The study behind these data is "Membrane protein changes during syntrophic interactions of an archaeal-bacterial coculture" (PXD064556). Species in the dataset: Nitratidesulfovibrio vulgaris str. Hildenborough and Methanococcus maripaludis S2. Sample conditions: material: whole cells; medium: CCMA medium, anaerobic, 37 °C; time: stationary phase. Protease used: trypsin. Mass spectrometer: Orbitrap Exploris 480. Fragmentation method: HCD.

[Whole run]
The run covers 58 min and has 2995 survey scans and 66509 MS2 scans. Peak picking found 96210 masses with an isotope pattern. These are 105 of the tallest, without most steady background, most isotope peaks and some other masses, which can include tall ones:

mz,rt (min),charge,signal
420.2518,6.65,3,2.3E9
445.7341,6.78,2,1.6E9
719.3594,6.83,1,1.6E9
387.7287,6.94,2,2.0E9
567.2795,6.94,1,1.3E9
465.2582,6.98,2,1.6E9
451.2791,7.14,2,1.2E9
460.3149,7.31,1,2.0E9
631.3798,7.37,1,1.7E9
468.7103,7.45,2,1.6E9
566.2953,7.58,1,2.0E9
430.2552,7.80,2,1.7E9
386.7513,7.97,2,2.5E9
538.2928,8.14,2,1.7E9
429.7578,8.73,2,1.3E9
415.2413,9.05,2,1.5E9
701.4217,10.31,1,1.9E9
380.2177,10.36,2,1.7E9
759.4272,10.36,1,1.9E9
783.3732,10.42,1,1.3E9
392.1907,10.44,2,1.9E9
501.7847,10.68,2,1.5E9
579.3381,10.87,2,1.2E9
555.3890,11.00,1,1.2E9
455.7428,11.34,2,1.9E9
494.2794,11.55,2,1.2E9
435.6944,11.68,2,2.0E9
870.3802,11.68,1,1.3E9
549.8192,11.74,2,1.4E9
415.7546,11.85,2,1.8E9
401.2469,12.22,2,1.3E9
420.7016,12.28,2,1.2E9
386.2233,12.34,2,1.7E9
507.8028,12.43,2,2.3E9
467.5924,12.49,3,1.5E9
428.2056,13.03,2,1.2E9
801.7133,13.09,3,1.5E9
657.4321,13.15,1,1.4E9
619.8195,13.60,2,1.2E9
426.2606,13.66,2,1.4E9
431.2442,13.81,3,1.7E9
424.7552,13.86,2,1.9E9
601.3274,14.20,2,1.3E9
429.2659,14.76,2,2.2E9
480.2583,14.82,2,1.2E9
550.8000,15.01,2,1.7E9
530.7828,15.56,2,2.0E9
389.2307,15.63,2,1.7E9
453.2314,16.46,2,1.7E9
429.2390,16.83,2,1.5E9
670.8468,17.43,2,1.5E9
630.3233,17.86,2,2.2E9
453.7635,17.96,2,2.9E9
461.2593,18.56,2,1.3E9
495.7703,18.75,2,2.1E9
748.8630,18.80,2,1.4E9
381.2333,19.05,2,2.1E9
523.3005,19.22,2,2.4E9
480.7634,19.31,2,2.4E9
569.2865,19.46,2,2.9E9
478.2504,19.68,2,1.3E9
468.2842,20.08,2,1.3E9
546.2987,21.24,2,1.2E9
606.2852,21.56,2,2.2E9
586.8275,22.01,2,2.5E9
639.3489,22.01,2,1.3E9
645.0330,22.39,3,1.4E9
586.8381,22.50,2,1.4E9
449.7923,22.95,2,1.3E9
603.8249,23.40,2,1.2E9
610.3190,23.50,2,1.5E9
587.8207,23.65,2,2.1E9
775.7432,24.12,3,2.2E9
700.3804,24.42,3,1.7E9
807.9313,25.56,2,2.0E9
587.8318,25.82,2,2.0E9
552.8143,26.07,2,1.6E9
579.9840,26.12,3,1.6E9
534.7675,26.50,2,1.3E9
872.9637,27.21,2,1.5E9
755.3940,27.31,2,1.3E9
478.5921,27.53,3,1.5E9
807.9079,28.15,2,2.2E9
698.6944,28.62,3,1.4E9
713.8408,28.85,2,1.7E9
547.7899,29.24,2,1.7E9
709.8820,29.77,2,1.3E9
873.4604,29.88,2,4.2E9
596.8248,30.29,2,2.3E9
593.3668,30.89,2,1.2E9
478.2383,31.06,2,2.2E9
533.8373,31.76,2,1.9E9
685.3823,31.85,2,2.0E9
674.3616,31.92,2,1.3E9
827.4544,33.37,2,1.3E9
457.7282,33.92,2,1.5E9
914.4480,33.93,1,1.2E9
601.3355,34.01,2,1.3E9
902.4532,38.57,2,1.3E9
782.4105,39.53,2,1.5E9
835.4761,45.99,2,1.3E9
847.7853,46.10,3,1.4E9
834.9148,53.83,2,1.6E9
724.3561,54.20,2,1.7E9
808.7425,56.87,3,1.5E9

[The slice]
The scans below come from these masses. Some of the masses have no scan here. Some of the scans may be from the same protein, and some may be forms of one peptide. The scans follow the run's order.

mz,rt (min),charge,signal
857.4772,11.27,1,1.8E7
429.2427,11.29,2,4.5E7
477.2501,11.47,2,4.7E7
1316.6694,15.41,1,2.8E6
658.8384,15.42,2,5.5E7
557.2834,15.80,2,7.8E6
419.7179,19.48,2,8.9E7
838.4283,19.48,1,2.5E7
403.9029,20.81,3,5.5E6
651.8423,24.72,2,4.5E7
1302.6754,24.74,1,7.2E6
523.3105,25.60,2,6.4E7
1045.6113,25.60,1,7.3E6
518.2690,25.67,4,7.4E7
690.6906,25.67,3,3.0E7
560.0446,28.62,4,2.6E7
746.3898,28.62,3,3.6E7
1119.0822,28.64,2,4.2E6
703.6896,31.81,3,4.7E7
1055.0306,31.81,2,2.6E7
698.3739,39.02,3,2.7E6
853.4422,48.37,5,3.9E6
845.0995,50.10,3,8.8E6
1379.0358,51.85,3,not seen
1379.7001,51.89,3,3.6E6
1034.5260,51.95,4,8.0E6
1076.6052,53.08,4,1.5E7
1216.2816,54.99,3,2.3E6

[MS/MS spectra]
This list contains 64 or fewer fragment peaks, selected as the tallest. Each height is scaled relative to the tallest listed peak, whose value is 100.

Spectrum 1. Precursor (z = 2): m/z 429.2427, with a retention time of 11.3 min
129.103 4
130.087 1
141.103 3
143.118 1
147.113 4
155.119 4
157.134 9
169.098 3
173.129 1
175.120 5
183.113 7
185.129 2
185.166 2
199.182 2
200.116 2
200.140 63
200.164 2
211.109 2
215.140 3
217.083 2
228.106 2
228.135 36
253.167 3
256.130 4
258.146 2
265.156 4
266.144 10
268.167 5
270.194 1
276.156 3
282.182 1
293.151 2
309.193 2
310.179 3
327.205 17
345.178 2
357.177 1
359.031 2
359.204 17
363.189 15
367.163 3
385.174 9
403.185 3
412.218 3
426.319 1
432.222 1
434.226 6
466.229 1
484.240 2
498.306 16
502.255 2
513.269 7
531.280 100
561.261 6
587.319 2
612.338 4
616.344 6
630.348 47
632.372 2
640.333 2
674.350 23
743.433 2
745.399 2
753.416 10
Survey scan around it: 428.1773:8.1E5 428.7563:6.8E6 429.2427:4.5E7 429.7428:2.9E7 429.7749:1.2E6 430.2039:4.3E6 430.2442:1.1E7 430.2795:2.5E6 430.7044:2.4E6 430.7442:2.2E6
Fragment ions: 147.113 y1, 276.156 y2, 363.189 y3, 434.226 y4, 531.280 y5, 266.144 y5++, 630.348 y6, 743.433 y7, 228.135 b2, 327.205 b3, 129.103 y1-H2O, 130.087 y1-NH3, 258.146 y2-H2O, 345.178 y3-H2O, 513.269 y5-H2O, 612.338 y6-H2O, 211.109 b2-NH3, 309.193 b3-H2O, 310.179 b3-NH3, 200.140 a2, 141.103 internal PA-CO, 169.098 internal PA, 217.083 internal SE, 256.130 internal PAS, 268.167 internal VPA, 385.174 internal PASE
Candidate: NLVPASEK [firm, 99%]
Protein: Rubrerythrin diiron-binding domain-containing protein (DVU_2398, Q729F3, Nitratidesulfovibrio vulgaris)

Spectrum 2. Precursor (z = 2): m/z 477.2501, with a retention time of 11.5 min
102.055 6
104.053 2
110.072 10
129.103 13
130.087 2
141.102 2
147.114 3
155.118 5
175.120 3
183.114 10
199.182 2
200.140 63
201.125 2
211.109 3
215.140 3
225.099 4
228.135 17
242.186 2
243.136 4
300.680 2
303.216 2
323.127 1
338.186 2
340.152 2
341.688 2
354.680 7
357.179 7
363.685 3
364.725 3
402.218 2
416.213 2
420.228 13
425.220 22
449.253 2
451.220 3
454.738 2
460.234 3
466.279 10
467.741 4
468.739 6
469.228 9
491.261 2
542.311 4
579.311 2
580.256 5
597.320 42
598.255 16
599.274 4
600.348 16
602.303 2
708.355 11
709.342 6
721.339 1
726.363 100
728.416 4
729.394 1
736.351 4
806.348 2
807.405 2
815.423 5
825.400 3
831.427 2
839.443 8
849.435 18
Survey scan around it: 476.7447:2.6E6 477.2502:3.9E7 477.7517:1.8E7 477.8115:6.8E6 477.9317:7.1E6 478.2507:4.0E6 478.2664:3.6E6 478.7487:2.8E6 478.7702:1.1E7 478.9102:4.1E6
Fragment ions: 147.114 y1, 303.216 y2, 466.279 y3, 597.320 y4, 726.363 y5, 363.685 y5++, 839.443 y6, 420.228 y6++, 228.135 b2, 357.179 b3, 129.103 y1-H2O, 130.087 y1-NH3, 449.253 y3-NH3, 579.311 y4-H2O, 708.355 y5-H2O, 709.342 y5-NH3, 354.680 y5-H2O++, 211.109 b2-NH3, 340.152 b3-NH3, 200.140 a2, 468.739 precursor-NH3++, 215.140 internal LE-CO, 243.136 internal LE, 580.256 internal EMYR, 102.055 Imm-E, 104.053 Imm-M
Candidate: NLEMYRK [firm, 99%]
Protein: Tungsten containing formylmethanofuran dehydrogenase, subunit D (fwdD, Q6LXU9, Methanococcus maripaludis)

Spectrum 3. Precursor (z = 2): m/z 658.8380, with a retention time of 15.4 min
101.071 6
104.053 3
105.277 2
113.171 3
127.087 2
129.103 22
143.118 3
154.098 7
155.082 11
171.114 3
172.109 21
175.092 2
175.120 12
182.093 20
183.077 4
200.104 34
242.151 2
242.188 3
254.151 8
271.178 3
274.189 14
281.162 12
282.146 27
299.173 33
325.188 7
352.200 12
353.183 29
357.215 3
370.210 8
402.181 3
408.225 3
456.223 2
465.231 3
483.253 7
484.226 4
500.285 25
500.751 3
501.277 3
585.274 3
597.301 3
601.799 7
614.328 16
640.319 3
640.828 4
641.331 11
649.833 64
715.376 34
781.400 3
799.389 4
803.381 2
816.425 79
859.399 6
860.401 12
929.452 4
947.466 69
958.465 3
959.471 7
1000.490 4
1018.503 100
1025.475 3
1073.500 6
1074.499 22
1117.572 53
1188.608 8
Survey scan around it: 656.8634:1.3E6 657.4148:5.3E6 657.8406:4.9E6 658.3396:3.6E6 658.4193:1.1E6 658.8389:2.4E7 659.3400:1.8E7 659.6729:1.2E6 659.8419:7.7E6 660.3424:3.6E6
Fragment ions: 175.120 y1, 274.189 y2, 500.285 y4, 614.328 y5, 715.376 y6, 816.425 y7, 947.466 y8, 1018.503 y9, 1117.572 y10, 1188.608 y11, 200.104 b2, 299.173 b3, 370.210 b4, 483.253 y4-NH3, 597.301 y5-NH3, 929.452 y8-H2O, 465.231 y8-H2O++, 1000.490 y9-H2O, 500.751 y9-H2O++, 182.093 b2-H2O, 183.077 b2-NH3, 281.162 b3-H2O, 282.146 b3-NH3, 352.200 b4-H2O, 353.183 b4-NH3, 484.226 b5-NH3, 585.274 b6-NH3, 1025.475 b10-H2O, 101.071 a1, 172.109 a2, 271.178 a3, 649.833 precursor-H2O++, 143.118 internal AV-CO, 171.114 internal AV, 242.151 internal AVA, 104.053 Imm-M
Candidate: QAVAMTTNPEVR [firm, 99%]
Protein: Rubrerythrin diiron-binding domain-containing protein (DVU_2398, Q729F3, Nitratidesulfovibrio vulgaris)
Likely also present: LKDVGYEYATR [z=2] - 242.188 b2, 357.215 b3, 859.399 y7, 958.465 y8, 1073.500 y9

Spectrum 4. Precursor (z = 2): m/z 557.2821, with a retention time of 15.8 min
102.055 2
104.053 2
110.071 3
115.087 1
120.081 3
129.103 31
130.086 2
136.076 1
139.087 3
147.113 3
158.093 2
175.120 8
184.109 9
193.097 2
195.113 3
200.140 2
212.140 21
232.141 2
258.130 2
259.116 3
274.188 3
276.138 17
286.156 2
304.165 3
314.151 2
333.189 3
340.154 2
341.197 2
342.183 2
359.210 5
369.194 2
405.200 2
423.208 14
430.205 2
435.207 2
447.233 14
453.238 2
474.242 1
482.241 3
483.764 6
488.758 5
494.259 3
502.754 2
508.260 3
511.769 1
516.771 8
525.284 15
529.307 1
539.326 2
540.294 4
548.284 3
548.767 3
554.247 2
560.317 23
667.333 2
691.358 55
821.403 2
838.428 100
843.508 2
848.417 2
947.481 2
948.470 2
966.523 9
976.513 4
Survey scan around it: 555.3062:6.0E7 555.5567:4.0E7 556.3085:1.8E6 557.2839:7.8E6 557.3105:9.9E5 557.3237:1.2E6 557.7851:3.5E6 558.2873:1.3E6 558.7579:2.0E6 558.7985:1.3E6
Fragment ions: 175.120 y1, 232.141 y2, 333.189 y3, 447.233 y4, 560.317 y5, 691.358 y6, 838.428 y7, 966.523 y8, 483.764 y8++, 276.138 b2, 423.208 b3, 554.247 b4, 667.333 b5, 158.093 y1-NH3, 430.205 y4-NH3, 821.403 y7-NH3, 212.140 b2-CH4SO, 258.130 b2-H2O, 259.116 b2-NH3, 359.210 b3-CH4SO, 405.200 b3-H2O, 525.284 precursor-CH4SO++, 548.767 precursor-NH3++, 104.053 Imm-M, 120.081 Imm-F
Candidate: M(+15.99)KFMLNTGR [firm, 99%]
Protein: Tungsten containing formylmethanofuran dehydrogenase, subunit D (fwdD, Q6LXU9, Methanococcus maripaludis)

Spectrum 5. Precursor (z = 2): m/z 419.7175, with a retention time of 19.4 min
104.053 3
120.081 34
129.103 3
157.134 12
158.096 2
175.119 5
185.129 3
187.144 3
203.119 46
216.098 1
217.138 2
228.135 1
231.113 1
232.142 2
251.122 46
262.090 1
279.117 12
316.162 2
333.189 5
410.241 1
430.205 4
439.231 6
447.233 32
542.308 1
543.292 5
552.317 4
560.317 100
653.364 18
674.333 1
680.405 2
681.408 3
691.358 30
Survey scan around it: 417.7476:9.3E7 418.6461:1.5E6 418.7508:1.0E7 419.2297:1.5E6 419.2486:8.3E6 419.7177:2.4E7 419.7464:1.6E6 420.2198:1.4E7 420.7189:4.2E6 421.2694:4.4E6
Compared with scan 4, the neutral mass is about 275.13 Da lighter. The peaks in common include scan 4's y1, y2, y3, y4, y5 and y6. Shifted by that mass: that scan's b4 to 279.117 (b2 here).
Fragment ions: 175.119 y1, 232.142 y2, 333.189 y3, 447.233 y4, 560.317 y5, 691.358 y6, 279.117 b2, 158.096 y1-NH3, 316.162 y3-NH3, 430.205 y4-NH3, 542.308 y5-H2O, 543.292 y5-NH3, 674.333 y6-NH3, 251.122 a2, 216.098 internal NT, 228.135 internal LN, 104.053 Imm-M, 120.081 Imm-F
Candidate: FMLNTGR [firm, 99%]
Protein: Tungsten containing formylmethanofuran dehydrogenase, subunit D (fwdD, Q6LXU9, Methanococcus maripaludis)

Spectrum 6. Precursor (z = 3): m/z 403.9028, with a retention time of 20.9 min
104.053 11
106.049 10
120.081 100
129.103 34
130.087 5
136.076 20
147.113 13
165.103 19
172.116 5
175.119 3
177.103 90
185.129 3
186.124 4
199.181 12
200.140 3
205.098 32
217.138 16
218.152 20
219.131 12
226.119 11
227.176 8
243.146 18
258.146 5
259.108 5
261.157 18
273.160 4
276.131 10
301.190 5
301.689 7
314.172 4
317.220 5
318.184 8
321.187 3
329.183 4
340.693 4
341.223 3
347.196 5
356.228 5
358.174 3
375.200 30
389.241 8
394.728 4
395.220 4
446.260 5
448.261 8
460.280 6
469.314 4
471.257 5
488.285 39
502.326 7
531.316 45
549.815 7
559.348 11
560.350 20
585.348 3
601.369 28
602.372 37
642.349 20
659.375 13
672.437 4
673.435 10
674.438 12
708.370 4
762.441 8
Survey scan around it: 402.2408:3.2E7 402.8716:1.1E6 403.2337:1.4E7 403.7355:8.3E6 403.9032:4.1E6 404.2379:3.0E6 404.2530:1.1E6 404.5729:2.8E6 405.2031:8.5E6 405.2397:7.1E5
Fragment ions: 147.113 y1, 389.241 y3, 502.326 y4, 762.441 y6, 448.261 b4, 273.160 b5++, 708.370 b6, 129.103 y1-H2O, 130.087 y1-NH3, 258.146 y2-H2O, 136.076 Imm-Y
Candidate: YGKVPYIIEK [good, 90%]
Protein: Carboxymuconolactone decarboxylase:Alkylhydroperoxidase AhpD core domain (cmd, Q6LZR3, Methanococcus maripaludis)

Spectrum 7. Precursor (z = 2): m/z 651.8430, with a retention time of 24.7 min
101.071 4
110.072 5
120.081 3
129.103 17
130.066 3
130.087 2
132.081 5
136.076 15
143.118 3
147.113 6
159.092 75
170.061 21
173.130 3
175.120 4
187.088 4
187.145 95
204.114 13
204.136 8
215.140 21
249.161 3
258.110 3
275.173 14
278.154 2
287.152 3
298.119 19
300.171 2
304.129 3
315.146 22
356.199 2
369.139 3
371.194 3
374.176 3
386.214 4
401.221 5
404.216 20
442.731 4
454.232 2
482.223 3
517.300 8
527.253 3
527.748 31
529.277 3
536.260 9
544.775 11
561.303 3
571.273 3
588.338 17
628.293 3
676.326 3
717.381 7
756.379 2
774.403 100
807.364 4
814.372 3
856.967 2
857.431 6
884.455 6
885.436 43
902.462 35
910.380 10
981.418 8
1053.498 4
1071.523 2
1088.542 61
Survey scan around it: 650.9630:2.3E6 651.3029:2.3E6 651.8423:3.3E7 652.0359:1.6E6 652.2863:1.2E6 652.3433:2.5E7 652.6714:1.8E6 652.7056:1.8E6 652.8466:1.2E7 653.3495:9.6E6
Fragment ions: 147.113 y1, 204.136 y2, 275.173 y3, 404.216 y4, 517.300 y5, 588.338 y6, 717.381 y7, 774.403 y8, 902.462 y9, 1088.542 y10, 544.775 y10++, 215.140 b2, 401.221 b3, 529.277 b4, 129.103 y1-H2O, 130.087 y1-NH3, 884.455 y9-H2O, 885.436 y9-NH3, 442.731 y9-H2O++, 1071.523 y10-NH3, 536.260 y10-NH3++, 187.145 a2, 258.110 internal GEA, 287.152 internal WQ-CO, 300.171 internal IW, 315.146 internal WQ, 371.194 internal GEAI, 101.071 Imm-Q, 159.092 Imm-W
Candidate: TIWQGEAIEAGK [firm, 99%]
Protein: Tungsten containing formylmethanofuran dehydrogenase, subunit D (fwdD, Q6LXU9, Methanococcus maripaludis)

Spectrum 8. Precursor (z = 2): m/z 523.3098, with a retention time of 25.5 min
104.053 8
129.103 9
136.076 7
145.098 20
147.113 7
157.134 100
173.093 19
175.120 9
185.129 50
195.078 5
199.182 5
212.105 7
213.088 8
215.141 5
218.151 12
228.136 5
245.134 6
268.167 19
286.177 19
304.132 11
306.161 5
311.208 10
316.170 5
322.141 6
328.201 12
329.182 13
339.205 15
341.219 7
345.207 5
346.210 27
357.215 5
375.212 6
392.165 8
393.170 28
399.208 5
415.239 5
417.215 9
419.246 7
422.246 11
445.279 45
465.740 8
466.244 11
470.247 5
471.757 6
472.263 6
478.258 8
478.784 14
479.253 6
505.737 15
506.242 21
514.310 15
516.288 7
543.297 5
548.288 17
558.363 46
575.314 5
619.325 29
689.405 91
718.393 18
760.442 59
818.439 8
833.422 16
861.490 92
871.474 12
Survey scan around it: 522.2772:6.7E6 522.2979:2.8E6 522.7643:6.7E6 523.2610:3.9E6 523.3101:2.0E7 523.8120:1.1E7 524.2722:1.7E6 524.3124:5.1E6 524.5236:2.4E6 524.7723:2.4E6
Fragment ions: 147.113 y1, 218.151 y2, 346.210 y3, 445.279 y4, 558.363 y5, 689.405 y6, 345.207 y6++, 760.442 y7, 861.490 y8, 185.129 b2, 286.177 b3, 357.215 b4, 129.103 y1-H2O, 328.201 y3-H2O, 329.182 y3-NH3, 422.246 y8-H2O++, 478.784 y9-H2O++, 268.167 b3-H2O, 339.205 b4-H2O, 470.247 b5-H2O, 157.134 a2, 514.310 precursor-H2O++, 145.098 internal TA-CO, 173.093 internal TA, 215.141 internal LT, 228.136 internal VQ, 245.134 internal ML, 304.132 internal TAM, 316.170 internal AML, 341.219 internal LVQ, 415.239 internal AMLV, 417.215 internal LTAM, 472.263 internal MLVQ, 104.053 Imm-M
Candidate: ALTAMLVQAK [firm, 99%]
Protein: Rubrerythrin diiron-binding domain-containing protein (DVU_2398, Q729F3, Nitratidesulfovibrio vulgaris)
Likely also present: NPDVAELMR [z=2] - 175.120 y1, 212.105 b2, 306.161 y2, 419.246 y3, 548.288 y4, 619.325 y5, 718.393 y6, 833.422 y7

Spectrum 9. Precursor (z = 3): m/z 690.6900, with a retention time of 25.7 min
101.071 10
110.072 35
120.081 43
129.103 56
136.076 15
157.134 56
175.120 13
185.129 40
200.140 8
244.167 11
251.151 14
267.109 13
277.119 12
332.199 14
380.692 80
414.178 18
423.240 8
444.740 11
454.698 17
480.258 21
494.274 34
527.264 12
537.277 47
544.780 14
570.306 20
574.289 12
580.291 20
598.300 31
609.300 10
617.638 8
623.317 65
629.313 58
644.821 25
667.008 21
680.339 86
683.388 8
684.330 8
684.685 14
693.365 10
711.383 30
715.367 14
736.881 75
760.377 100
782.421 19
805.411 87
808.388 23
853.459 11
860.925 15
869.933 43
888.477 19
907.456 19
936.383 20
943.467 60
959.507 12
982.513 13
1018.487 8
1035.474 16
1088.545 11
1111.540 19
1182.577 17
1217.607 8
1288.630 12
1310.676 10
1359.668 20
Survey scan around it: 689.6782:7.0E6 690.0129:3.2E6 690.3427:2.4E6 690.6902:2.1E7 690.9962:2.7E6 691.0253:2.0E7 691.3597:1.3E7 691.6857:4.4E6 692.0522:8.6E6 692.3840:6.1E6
Fragment ions: 175.120 y1, 423.240 y3, 494.274 y4, 623.317 y5, 760.377 y6, 380.692 y6++, 888.477 y7, 444.740 y7++, 959.507 y8, 480.258 y8++, 1088.545 y9, 544.780 y9++, 1217.607 y10, 609.300 y10++, 1288.630 y11, 644.821 y11++, 1359.668 y12, 680.339 y12++, 736.881 y13++, 805.411 y14++, 869.933 y15++, 943.467 y16++, 629.313 y16+++, 667.008 y17+++, 185.129 b2, 332.199 b3, 598.300 b5, 711.383 b6, 782.421 b7, 853.459 b8, 1111.540 b10, 1182.577 b11, 1310.676 b12, 860.925 y15-H2O++, 580.291 b5-H2O, 715.367 b13-H2O++, 157.134 a2, 570.306 a5, 683.388 a6, 684.685 precursor-H2O+++, 200.140 internal AK, 251.151 internal HL, 267.109 internal EH, 277.119 internal FE, 414.178 internal FEH, 527.264 internal LFEH, 110.072 Imm-H, 120.081 Imm-F
Candidate: ALFEHLAAEEAKHEATFR [firm, 99%]
Protein: Rubrerythrin diiron-binding domain-containing protein (DVU_2398, Q729F3, Nitratidesulfovibrio vulgaris)
Likely also present: YWMHNGFVQVDAEKMSK [z=3] - 693.365 y6, 808.388 y7, 907.456 y8, 936.383 b7

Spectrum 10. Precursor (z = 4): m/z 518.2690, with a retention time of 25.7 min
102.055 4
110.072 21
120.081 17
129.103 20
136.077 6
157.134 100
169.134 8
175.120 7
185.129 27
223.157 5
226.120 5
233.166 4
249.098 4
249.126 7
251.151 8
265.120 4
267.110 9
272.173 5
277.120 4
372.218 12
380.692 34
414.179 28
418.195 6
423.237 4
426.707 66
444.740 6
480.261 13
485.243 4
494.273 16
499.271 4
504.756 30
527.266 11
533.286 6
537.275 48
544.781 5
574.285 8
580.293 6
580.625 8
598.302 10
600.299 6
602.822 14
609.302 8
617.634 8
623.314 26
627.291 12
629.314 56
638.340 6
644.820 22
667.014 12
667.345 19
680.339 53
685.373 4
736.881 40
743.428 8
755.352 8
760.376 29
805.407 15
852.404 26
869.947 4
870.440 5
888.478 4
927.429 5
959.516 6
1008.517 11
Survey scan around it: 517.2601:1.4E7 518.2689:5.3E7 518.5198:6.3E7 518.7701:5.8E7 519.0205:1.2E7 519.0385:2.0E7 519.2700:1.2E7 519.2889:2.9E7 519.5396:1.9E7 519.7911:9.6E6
The same neutral mass as scan 9, at another charge and at about the same time. Recurring here: scan 9's y9++, y10++, y11++, y12++, y13++, y14++, y16+++ and y17+++.
Fragment ions: 175.120 y1, 423.237 y3, 494.273 y4, 623.314 y5, 760.376 y6, 380.692 y6++, 888.478 y7, 444.740 y7++, 959.516 y8, 480.261 y8++, 544.781 y9++, 609.302 y10++, 644.820 y11++, 680.339 y12++, 736.881 y13++, 805.407 y14++, 537.275 y14+++, 580.293 y15+++, 629.314 y16+++, 667.014 y17+++, 185.129 b2, 598.302 b5, 600.299 y10-H2O++, 157.134 a2, 223.157 internal HL-CO, 249.098 internal EH-H2O, 249.126 internal TF, 251.151 internal HL, 267.110 internal EH, 277.120 internal FE, 414.179 internal FEH, 527.266 internal LFEH, 102.055 Imm-E, 110.072 Imm-H, 120.081 Imm-F, 580.625 y15+++ 13C, 667.345 y17+++ 13C
Candidate: ALFEHLAAEEAKHEATFR [firm, 99%]
Protein: Rubrerythrin diiron-binding domain-containing protein (DVU_2398, Q729F3, Nitratidesulfovibrio vulgaris)

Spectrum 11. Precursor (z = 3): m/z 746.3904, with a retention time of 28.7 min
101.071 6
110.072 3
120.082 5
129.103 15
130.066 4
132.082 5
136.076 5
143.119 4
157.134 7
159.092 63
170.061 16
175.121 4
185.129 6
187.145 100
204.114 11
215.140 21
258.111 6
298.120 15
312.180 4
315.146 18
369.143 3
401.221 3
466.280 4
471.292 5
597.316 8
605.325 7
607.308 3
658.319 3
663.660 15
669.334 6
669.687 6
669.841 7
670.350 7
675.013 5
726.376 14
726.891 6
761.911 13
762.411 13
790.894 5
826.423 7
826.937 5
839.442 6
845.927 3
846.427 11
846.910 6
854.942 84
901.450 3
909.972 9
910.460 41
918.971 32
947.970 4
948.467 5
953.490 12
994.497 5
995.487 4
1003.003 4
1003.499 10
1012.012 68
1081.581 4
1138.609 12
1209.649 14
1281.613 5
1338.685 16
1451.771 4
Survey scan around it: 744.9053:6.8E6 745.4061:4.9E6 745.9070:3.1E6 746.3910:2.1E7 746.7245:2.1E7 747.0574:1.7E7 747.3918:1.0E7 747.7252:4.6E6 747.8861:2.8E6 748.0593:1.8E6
Compared with scan 7, this peptide measures about 934.48 Da heavier. Recurring here: scan 7's b2 and b3. Shifted by that mass: that scan's y1 to 1081.581 (y8 here), y2 to 1138.609 (y9 here), y3 to 1209.649 (y10 here), y4 to 1338.685 (y11 here), y5 to 1451.771 (y12 here).
Fragment ions: 466.280 y3, 597.316 y4, 839.442 y6, 953.490 y7, 1081.581 y8, 1138.609 y9, 1209.649 y10, 605.325 y10++, 1338.685 y11, 669.841 y11++, 1451.771 y12, 726.376 y12++, 761.911 y13++, 826.423 y14++, 854.942 y15++, 918.971 y16++, 1012.012 y17++, 675.013 y17+++, 215.140 b2, 401.221 b3, 129.103 y1-H2O, 845.927 y15-H2O++, 846.427 y15-NH3++, 909.972 y16-H2O++, 910.460 y16-NH3++, 1003.003 y17-H2O++, 1003.499 y17-NH3++, 187.145 a2, 157.134 internal AI-CO, 185.129 internal AI, 258.111 internal GEA, 315.146 internal WQ, 101.071 Imm-Q, 136.076 Imm-Y, 159.092 Imm-W, 762.411 y13++ 13C
Candidate: TIWQGEAIEAGKNLEMYRK [firm, 99%]
Protein: Tungsten containing formylmethanofuran dehydrogenase, subunit D (fwdD, Q6LXU9, Methanococcus maripaludis)

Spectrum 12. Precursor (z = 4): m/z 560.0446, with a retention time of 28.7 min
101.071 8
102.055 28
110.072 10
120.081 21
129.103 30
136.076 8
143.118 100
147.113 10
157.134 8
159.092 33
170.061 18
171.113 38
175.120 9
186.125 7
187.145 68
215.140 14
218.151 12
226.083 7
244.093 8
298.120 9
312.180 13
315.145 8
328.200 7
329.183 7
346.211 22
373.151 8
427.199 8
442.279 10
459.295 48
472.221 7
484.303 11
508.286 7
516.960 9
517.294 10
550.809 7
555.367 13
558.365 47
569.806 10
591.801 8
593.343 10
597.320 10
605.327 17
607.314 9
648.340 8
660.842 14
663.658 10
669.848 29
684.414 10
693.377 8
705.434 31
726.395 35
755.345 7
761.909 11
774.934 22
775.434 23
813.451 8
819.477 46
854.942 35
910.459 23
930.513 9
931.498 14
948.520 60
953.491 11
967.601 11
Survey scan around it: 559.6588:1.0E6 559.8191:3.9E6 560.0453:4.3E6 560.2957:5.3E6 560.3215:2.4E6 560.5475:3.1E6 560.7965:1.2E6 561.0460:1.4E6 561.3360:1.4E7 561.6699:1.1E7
The same neutral mass as scan 11, in a different charge state and at about the same time. Recurring here: that scan's b2, y4, y7, y10++, y11++, y13++ and y15++.
Fragment ions: 147.113 y1, 597.320 y4, 953.491 y7, 569.806 y9++, 605.327 y10++, 669.848 y11++, 726.395 y12++, 761.909 y13++, 854.942 y15++, 215.140 b2, 129.103 y1-H2O, 660.842 y11-H2O++, 910.459 y16-NH3++, 187.145 a2, 101.071 Imm-Q, 102.055 Imm-E, 136.076 Imm-Y, 159.092 Imm-W
Candidate: TIWQGEAIEAGKNLEMYRK [firm, 99%]
Protein: Tungsten containing formylmethanofuran dehydrogenase, subunit D (fwdD, Q6LXU9, Methanococcus maripaludis)
Likely also present: GIENFVIQAK [z=2] - 171.113 b2, 218.151 y2, 346.211 y3, 459.295 y4, 558.365 y5, 705.434 y6, 819.477 y7, 948.520 y8

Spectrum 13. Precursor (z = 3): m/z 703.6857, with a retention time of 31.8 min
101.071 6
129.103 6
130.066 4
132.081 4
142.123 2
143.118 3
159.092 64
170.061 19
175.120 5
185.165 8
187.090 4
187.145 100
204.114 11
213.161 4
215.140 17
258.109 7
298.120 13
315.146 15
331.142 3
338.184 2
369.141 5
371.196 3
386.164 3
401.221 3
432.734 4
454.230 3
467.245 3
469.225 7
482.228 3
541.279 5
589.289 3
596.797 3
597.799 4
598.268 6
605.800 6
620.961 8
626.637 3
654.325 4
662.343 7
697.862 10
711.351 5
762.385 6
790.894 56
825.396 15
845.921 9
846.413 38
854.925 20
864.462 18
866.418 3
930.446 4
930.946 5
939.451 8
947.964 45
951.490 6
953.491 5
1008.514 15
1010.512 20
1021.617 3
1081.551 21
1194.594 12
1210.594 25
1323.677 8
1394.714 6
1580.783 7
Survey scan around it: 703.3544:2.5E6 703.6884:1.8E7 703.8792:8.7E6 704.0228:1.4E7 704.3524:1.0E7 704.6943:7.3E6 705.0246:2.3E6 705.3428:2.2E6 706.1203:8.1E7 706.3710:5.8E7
Against scan 12, this peptide measures about 128.11 Da lighter. Recurring here: scan 12's b2. Shifted by that mass, divided by the ion's charge: that scan's y10++ to 541.279 (y9++ here), y11++ to 605.800 (y10++ here), y12++ to 662.343 (y11++ here), y13++ to 697.862 (y12++ here), y15++ to 790.894 (y14++ here).
Fragment ions: 175.120 y1, 338.184 y2, 469.225 y3, 598.268 y4, 711.351 y5, 825.396 y6, 953.491 y7, 1010.512 y8, 1081.551 y9, 541.279 y9++, 1210.594 y10, 605.800 y10++, 1323.677 y11, 662.343 y11++, 1394.714 y12, 697.862 y12++, 762.385 y13++, 1580.783 y14, 790.894 y14++, 854.925 y15++, 947.964 y16++, 215.140 b2, 401.221 b3, 596.797 y10-H2O++, 845.921 y15-H2O++, 846.413 y15-NH3++, 939.451 y16-NH3++, 187.145 a2, 258.109 internal GEA, 315.146 internal WQ, 371.196 internal GEAI, 101.071 Imm-Q, 159.092 Imm-W
Candidate: TIWQGEAIEAGKNLEMYR [good, 90%]
Protein: Tungsten containing formylmethanofuran dehydrogenase, subunit D (fwdD, Q6LXU9, Methanococcus maripaludis)
Likely also present: LVWGSPITNYTR [z=2] - 213.161 b2, 654.325 y5, 864.462 y7, 951.490 y8, 1008.514 y9, 1194.594 y10

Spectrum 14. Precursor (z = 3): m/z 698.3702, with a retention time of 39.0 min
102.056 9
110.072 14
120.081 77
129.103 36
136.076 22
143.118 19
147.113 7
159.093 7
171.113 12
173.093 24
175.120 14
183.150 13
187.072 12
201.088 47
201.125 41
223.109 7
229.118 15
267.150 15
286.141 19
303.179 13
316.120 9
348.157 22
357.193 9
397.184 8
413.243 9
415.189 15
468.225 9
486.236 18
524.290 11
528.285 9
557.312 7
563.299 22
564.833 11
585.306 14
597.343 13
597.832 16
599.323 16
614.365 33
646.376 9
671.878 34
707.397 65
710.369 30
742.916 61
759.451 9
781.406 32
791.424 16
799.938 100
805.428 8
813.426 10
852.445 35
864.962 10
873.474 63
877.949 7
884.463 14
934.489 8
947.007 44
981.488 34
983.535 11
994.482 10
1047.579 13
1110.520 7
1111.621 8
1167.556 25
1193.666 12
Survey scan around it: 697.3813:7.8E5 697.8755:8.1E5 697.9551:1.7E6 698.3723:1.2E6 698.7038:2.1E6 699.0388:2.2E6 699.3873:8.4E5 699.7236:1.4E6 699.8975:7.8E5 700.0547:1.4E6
Fragment ions: 175.120 y1, 303.179 y2, 564.833 y10++, 614.365 y11++, 671.878 y12++, 707.397 y13++, 742.916 y14++, 799.938 y15++, 873.474 y16++, 947.007 y17++, 201.088 b2, 348.157 b3, 528.285 y4-NH3, 1111.621 y10-NH3, 791.424 y15-NH3++, 864.962 y16-NH3++, 173.093 a2, 187.072 internal AD, 201.125 internal VT, 102.056 Imm-E, 120.081 Imm-F
Candidate: AEFFNAADVTAAAIRIEQR [firm, 99%]
Protein: Rubrerythrin diiron-binding domain-containing protein (DVU_2398, Q729F3, Nitratidesulfovibrio vulgaris)
Likely also present: DLGEEAAFSLMGR [z=2] - 229.118 b2, 286.141 b3, 563.299 y5, 710.369 y6, 781.406 y7, 852.445 y8, 981.488 y9, 1167.556 y11

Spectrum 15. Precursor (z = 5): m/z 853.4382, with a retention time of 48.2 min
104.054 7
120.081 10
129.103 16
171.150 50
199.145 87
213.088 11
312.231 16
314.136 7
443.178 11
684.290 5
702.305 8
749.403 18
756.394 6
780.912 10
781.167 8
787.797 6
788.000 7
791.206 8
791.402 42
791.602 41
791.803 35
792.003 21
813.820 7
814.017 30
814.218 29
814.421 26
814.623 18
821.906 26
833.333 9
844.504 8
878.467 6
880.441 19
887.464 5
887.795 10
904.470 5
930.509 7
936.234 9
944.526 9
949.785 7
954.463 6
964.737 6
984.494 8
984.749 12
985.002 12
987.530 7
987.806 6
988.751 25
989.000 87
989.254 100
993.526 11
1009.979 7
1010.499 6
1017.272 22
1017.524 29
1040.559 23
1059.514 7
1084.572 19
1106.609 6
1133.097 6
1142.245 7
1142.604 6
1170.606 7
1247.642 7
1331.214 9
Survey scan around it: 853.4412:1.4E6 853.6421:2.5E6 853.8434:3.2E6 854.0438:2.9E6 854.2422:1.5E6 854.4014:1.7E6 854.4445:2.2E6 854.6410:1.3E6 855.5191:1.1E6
Fragment ions: 749.403 y6, 880.441 y7, 993.526 y8, 1106.609 y9, 904.470 y15++, 887.464 y23+++, 1040.559 y27+++, 1170.606 y31+++, 199.145 b2, 312.231 b3, 129.103 y1-H2O, 821.906 b16-H2O++, 171.150 a2, 314.136 internal PDT, 443.178 internal PDTE, 104.054 Imm-M, 120.081 Imm-F, 887.795 y23+++ 13C
Candidate: VVLPDTESTAMPSFKGPLEVEVEKTDEEVLLMSDLMRK [good, 90%]
Protein: Tungsten containing formylmethanofuran dehydrogenase, subunit D (fwdD, Q6LXU9, Methanococcus maripaludis)

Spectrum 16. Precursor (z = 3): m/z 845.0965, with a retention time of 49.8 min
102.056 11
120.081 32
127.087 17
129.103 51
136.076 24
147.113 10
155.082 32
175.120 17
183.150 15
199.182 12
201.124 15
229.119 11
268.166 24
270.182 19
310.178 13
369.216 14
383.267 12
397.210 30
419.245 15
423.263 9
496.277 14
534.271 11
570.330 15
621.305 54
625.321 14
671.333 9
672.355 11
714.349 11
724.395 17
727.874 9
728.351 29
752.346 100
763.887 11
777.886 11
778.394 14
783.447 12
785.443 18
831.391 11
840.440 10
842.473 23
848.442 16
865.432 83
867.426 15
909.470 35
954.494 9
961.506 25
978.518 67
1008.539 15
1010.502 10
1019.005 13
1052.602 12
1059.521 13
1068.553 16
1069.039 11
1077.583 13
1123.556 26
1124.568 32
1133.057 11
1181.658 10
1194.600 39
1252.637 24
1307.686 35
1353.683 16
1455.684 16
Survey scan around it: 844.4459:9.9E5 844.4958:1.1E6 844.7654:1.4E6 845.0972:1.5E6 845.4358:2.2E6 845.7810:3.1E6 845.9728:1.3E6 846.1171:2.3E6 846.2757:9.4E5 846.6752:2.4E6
Fragment ions: 175.120 y1, 419.245 y3, 534.271 y4, 621.305 y5, 752.346 y6, 865.432 y7, 978.518 y8, 1077.583 y9, 1019.005 y17++, 1133.057 y19++, 155.082 b2, 268.166 b3, 397.210 b4, 496.277 b5, 625.321 b6, 724.395 b7, 1455.684 b13, 728.351 b13++, 777.886 b14++, 1059.521 y18-H2O++, 127.087 a2, 369.216 a4, 201.124 internal EV-CO, 229.119 internal EV, 102.056 Imm-E, 778.394 b14++ 13C
Candidate: GPLEVEVEKTDEEVLLMSDLMR isolated at M+1 [good, 90%]
Protein: Tungsten containing formylmethanofuran dehydrogenase, subunit D (fwdD, Q6LXU9, Methanococcus maripaludis)

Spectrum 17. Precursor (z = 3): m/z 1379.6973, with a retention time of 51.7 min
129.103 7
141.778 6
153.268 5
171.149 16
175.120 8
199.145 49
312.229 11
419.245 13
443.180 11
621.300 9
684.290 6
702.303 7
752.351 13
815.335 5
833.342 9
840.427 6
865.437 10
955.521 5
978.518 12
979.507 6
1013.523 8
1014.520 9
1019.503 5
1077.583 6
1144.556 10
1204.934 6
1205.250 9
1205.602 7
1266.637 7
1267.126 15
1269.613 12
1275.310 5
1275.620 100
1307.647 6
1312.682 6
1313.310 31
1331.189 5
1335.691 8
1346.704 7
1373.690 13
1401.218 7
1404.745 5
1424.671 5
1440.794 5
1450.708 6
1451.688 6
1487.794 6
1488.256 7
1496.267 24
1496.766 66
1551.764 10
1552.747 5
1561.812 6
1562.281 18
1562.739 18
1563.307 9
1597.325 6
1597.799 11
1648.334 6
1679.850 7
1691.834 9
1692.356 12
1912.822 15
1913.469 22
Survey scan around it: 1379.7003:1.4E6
Fragment ions: 175.120 y1, 419.245 y3, 621.300 y5, 752.351 y6, 865.437 y7, 978.518 y8, 1077.583 y9, 1335.691 y11, 1450.708 y12, 1551.764 y13, 1679.850 y14, 840.427 y14++, 1267.126 y22++, 1331.189 y23++, 1404.745 y24++, 1496.766 y26++, 1562.281 y27++, 1597.799 y28++, 1648.334 y29++, 1691.834 y30++, 1275.620 y34+++, 1313.310 y35+++, 199.145 b2, 312.229 b3, 1013.523 b10, 1144.556 b11, 1401.218 b26++, 1488.256 y26-NH3++, 171.149 a2, 1373.690 precursor-NH3+++, 443.180 internal PDTE, 1014.520 b10 13C
Candidate: VVLPDTESTAMPSFKGP(+15.99)LEVNVEKTDEEVLLMSDLMR isolated at M+1 [firm, 98%]
Protein: a variant or close relative of Tungsten containing formylmethanofuran dehydrogenase, subunit D (fwdD, Q6LXU9, Methanococcus maripaludis)

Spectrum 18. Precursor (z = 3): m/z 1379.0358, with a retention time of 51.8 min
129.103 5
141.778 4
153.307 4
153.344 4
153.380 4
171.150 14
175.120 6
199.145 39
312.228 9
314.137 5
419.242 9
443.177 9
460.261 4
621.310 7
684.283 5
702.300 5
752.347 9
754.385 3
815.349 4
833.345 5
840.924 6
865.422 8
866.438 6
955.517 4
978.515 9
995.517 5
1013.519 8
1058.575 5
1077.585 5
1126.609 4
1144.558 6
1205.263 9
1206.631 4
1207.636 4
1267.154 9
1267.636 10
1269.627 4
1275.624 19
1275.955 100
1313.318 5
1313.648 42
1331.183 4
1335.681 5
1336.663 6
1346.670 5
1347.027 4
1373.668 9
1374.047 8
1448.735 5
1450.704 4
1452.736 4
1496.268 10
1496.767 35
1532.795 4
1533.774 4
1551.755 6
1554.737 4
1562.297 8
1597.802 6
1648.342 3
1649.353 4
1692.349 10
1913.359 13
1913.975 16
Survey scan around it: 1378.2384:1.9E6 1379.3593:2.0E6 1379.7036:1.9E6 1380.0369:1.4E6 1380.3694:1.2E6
Fragment ions: 175.120 y1, 419.242 y3, 621.310 y5, 752.347 y6, 865.422 y7, 978.515 y8, 1077.585 y9, 1206.631 y10, 1335.681 y11, 1450.704 y12, 1551.755 y13, 1496.268 y26++, 199.145 b2, 312.228 b3, 754.385 b7, 1013.519 b10, 1144.558 b11, 1692.349 b31++, 995.517 b10-H2O, 171.150 a2, 314.137 internal PDT, 443.177 internal PDTE, 460.261 internal PSFK, 1207.636 y10 13C
Candidate: VVLPDTESTAMPSFKGPLEVEVEKTDEEVLLMSDLMR [good, 90%]
Protein: Tungsten containing formylmethanofuran dehydrogenase, subunit D (fwdD, Q6LXU9, Methanococcus maripaludis)

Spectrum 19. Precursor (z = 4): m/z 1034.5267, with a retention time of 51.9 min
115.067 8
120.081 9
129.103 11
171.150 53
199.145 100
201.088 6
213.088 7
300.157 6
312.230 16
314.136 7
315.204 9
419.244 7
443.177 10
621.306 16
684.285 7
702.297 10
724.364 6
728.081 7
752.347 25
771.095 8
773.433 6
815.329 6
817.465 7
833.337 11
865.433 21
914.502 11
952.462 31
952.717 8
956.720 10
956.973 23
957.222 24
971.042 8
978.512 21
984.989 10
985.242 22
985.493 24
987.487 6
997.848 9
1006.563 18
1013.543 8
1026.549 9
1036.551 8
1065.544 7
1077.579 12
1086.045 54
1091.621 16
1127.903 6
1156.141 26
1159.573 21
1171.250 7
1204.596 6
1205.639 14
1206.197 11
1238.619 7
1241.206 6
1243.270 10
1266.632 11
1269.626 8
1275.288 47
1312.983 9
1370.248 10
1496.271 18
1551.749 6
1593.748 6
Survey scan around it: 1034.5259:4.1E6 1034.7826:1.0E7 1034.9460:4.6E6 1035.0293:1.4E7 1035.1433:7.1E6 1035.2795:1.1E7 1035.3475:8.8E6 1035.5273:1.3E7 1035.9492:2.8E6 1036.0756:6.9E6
The same neutral mass as scan 18, at another charge and at about the same time. Shared peaks include scan 18's y3, y5, y6, y7, y8, y9, y13 and y26++.
Fragment ions: 419.244 y3, 621.306 y5, 752.347 y6, 865.433 y7, 978.512 y8, 1077.579 y9, 1551.749 y13, 1266.632 y22++, 1496.271 y26++, 997.848 y26+++, 1127.903 y30+++, 1204.596 y32+++, 1275.288 y34+++, 956.720 y34++++, 1312.983 y35+++, 984.989 y35++++, 199.145 b2, 312.230 b3, 171.150 a2, 213.088 internal PD, 314.136 internal PDT, 443.177 internal PDTE, 120.081 Imm-F, 956.973 y34++++ 13C, 957.222 y34++++ 13C2, 985.242 y35++++ 13C, 985.493 y35++++ 13C2
Candidate: VVLPDTESTAMPSFKGPLEVEVEKTDEEVLLMSDLMR [good, 90%]
Protein: Tungsten containing formylmethanofuran dehydrogenase, subunit D (fwdD, Q6LXU9, Methanococcus maripaludis)

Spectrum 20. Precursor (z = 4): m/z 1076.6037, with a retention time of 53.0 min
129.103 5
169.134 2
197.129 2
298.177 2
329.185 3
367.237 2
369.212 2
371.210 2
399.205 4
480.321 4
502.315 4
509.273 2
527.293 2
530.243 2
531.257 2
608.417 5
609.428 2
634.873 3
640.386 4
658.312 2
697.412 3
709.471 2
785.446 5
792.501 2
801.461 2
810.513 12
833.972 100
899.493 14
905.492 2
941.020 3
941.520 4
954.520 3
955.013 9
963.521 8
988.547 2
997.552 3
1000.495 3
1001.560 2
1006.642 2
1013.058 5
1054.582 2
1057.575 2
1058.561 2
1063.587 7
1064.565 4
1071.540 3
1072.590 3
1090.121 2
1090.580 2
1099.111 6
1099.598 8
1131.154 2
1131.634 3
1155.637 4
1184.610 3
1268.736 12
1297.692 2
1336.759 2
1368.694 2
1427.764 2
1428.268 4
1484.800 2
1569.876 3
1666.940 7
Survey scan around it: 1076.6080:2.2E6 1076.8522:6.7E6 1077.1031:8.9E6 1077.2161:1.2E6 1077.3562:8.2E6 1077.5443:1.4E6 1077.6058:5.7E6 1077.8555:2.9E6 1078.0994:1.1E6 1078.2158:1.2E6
Fragment ions: none
Candidate: no peptide assigned

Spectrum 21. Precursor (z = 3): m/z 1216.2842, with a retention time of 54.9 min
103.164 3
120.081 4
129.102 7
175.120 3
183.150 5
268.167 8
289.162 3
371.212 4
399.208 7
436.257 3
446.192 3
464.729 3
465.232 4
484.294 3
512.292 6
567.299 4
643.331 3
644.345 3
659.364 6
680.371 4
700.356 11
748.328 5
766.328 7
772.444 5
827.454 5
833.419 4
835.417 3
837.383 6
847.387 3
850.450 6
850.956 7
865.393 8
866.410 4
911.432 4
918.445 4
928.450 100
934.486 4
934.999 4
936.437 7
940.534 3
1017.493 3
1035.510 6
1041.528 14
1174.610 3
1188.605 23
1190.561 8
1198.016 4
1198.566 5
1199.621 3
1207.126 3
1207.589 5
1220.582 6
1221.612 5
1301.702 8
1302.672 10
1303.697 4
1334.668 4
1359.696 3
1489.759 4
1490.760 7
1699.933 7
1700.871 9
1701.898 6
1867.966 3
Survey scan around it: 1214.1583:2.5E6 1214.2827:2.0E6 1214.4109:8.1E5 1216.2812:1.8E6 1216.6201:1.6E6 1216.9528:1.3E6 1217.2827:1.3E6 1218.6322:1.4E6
Fragment ions: 175.120 y1, 289.162 y2, 643.331 y5, 700.356 y6, 928.450 y8, 464.729 y8++, 1041.528 y9, 1188.605 y10, 1301.702 y11, 1489.759 y13, 850.450 y15++, 1867.966 y17, 934.486 y17++, 766.328 b7, 865.393 b8, 936.437 b9, 1035.510 b10, 1220.582 b12, 911.432 y8-NH3, 748.328 b7-H2O, 847.387 b8-H2O, 1017.493 b10-H2O, 268.167 internal PLG, 399.208 internal PLGM, 436.257 internal PAPLG, 446.192 internal TTDQ, 512.292 internal PLGMI, 567.299 internal PAPLGM, 659.364 internal PLGMIF, 120.081 Imm-F, 465.232 y8++ 13C, 850.956 y15++ 13C, 1490.760 y13 13C
Candidate: VTSEYGEVAVNAITTDQPAPLGMIFIPMGPWANR isolated at M+1 [good, 90%]
Protein: Tungsten containing formylmethanofuran dehydrogenase, subunit D (fwdD, Q6LXU9, Methanococcus maripaludis)

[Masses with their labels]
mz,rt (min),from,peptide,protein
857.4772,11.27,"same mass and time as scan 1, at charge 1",NLVPASEK,Rubrerythrin diiron-binding domain-containing protein (Q729F3)
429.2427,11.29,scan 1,NLVPASEK,Rubrerythrin diiron-binding domain-containing protein (Q729F3)
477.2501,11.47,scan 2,NLEMYRK,fwdD
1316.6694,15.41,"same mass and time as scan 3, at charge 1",QAVAMTTNPEVR,Rubrerythrin diiron-binding domain-containing protein (Q729F3)
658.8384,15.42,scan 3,QAVAMTTNPEVR,Rubrerythrin diiron-binding domain-containing protein (Q729F3)
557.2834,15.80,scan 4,M(+15.99)KFMLNTGR,fwdD
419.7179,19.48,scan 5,FMLNTGR,fwdD
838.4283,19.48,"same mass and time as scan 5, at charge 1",FMLNTGR,fwdD
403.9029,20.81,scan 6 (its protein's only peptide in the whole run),YGKVPYIIEK,cmd (rests on one peptide)
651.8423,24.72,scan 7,TIWQGEAIEAGK,fwdD
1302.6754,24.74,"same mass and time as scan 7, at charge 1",TIWQGEAIEAGK,fwdD
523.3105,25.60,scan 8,ALTAMLVQAK,Rubrerythrin diiron-binding domain-containing protein (Q729F3)
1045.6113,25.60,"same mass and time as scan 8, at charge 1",ALTAMLVQAK,Rubrerythrin diiron-binding domain-containing protein (Q729F3)
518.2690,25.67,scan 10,ALFEHLAAEEAKHEATFR,Rubrerythrin diiron-binding domain-containing protein (Q729F3)
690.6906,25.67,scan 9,ALFEHLAAEEAKHEATFR,Rubrerythrin diiron-binding domain-containing protein (Q729F3)
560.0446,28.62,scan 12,TIWQGEAIEAGKNLEMYRK,fwdD
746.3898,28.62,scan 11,TIWQGEAIEAGKNLEMYRK,fwdD
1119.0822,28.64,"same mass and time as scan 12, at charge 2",TIWQGEAIEAGKNLEMYRK,fwdD
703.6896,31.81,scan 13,TIWQGEAIEAGKNLEMYR,fwdD
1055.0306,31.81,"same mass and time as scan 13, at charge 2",TIWQGEAIEAGKNLEMYR,fwdD
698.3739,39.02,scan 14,AEFFNAADVTAAAIRIEQR,Rubrerythrin diiron-binding domain-containing protein (Q729F3)
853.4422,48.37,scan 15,VVLPDTESTAMPSFKGPLEVEVEKTDEEVLLMSDLMRK,fwdD
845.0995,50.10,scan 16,GPLEVEVEKTDEEVLLMSDLMR isolated at M+1,fwdD
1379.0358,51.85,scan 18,VVLPDTESTAMPSFKGPLEVEVEKTDEEVLLMSDLMR,fwdD
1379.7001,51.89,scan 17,VVLPDTESTAMPSFKGP(+15.99)LEVNVEKTDEEVLLMSDLMR isolated at M+1,a variant or close relative of fwdD
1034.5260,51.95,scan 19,VVLPDTESTAMPSFKGPLEVEVEKTDEEVLLMSDLMR,fwdD
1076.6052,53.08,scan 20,unlabelled,-
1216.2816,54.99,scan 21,VTSEYGEVAVNAITTDQPAPLGMIFIPMGPWANR isolated at M+1,fwdD

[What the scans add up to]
- Scans 1, 3, 8, 9, 10 and 14: 5 peptides of Rubrerythrin diiron-binding domain-containing protein (DVU_2398, Q729F3, Nitratidesulfovibrio vulgaris). These scans cover residues 2-20, 27-56, 129-136 and 152-161 of its 163 residues.
- Scans 2, 4, 5, 7, 11, 12, 13, 15, 16, 17, 18, 19 and 21: 11 peptides of Tungsten containing formylmethanofuran dehydrogenase, subunit D (fwdD, Q6LXU9, Methanococcus maripaludis) or of its close relatives.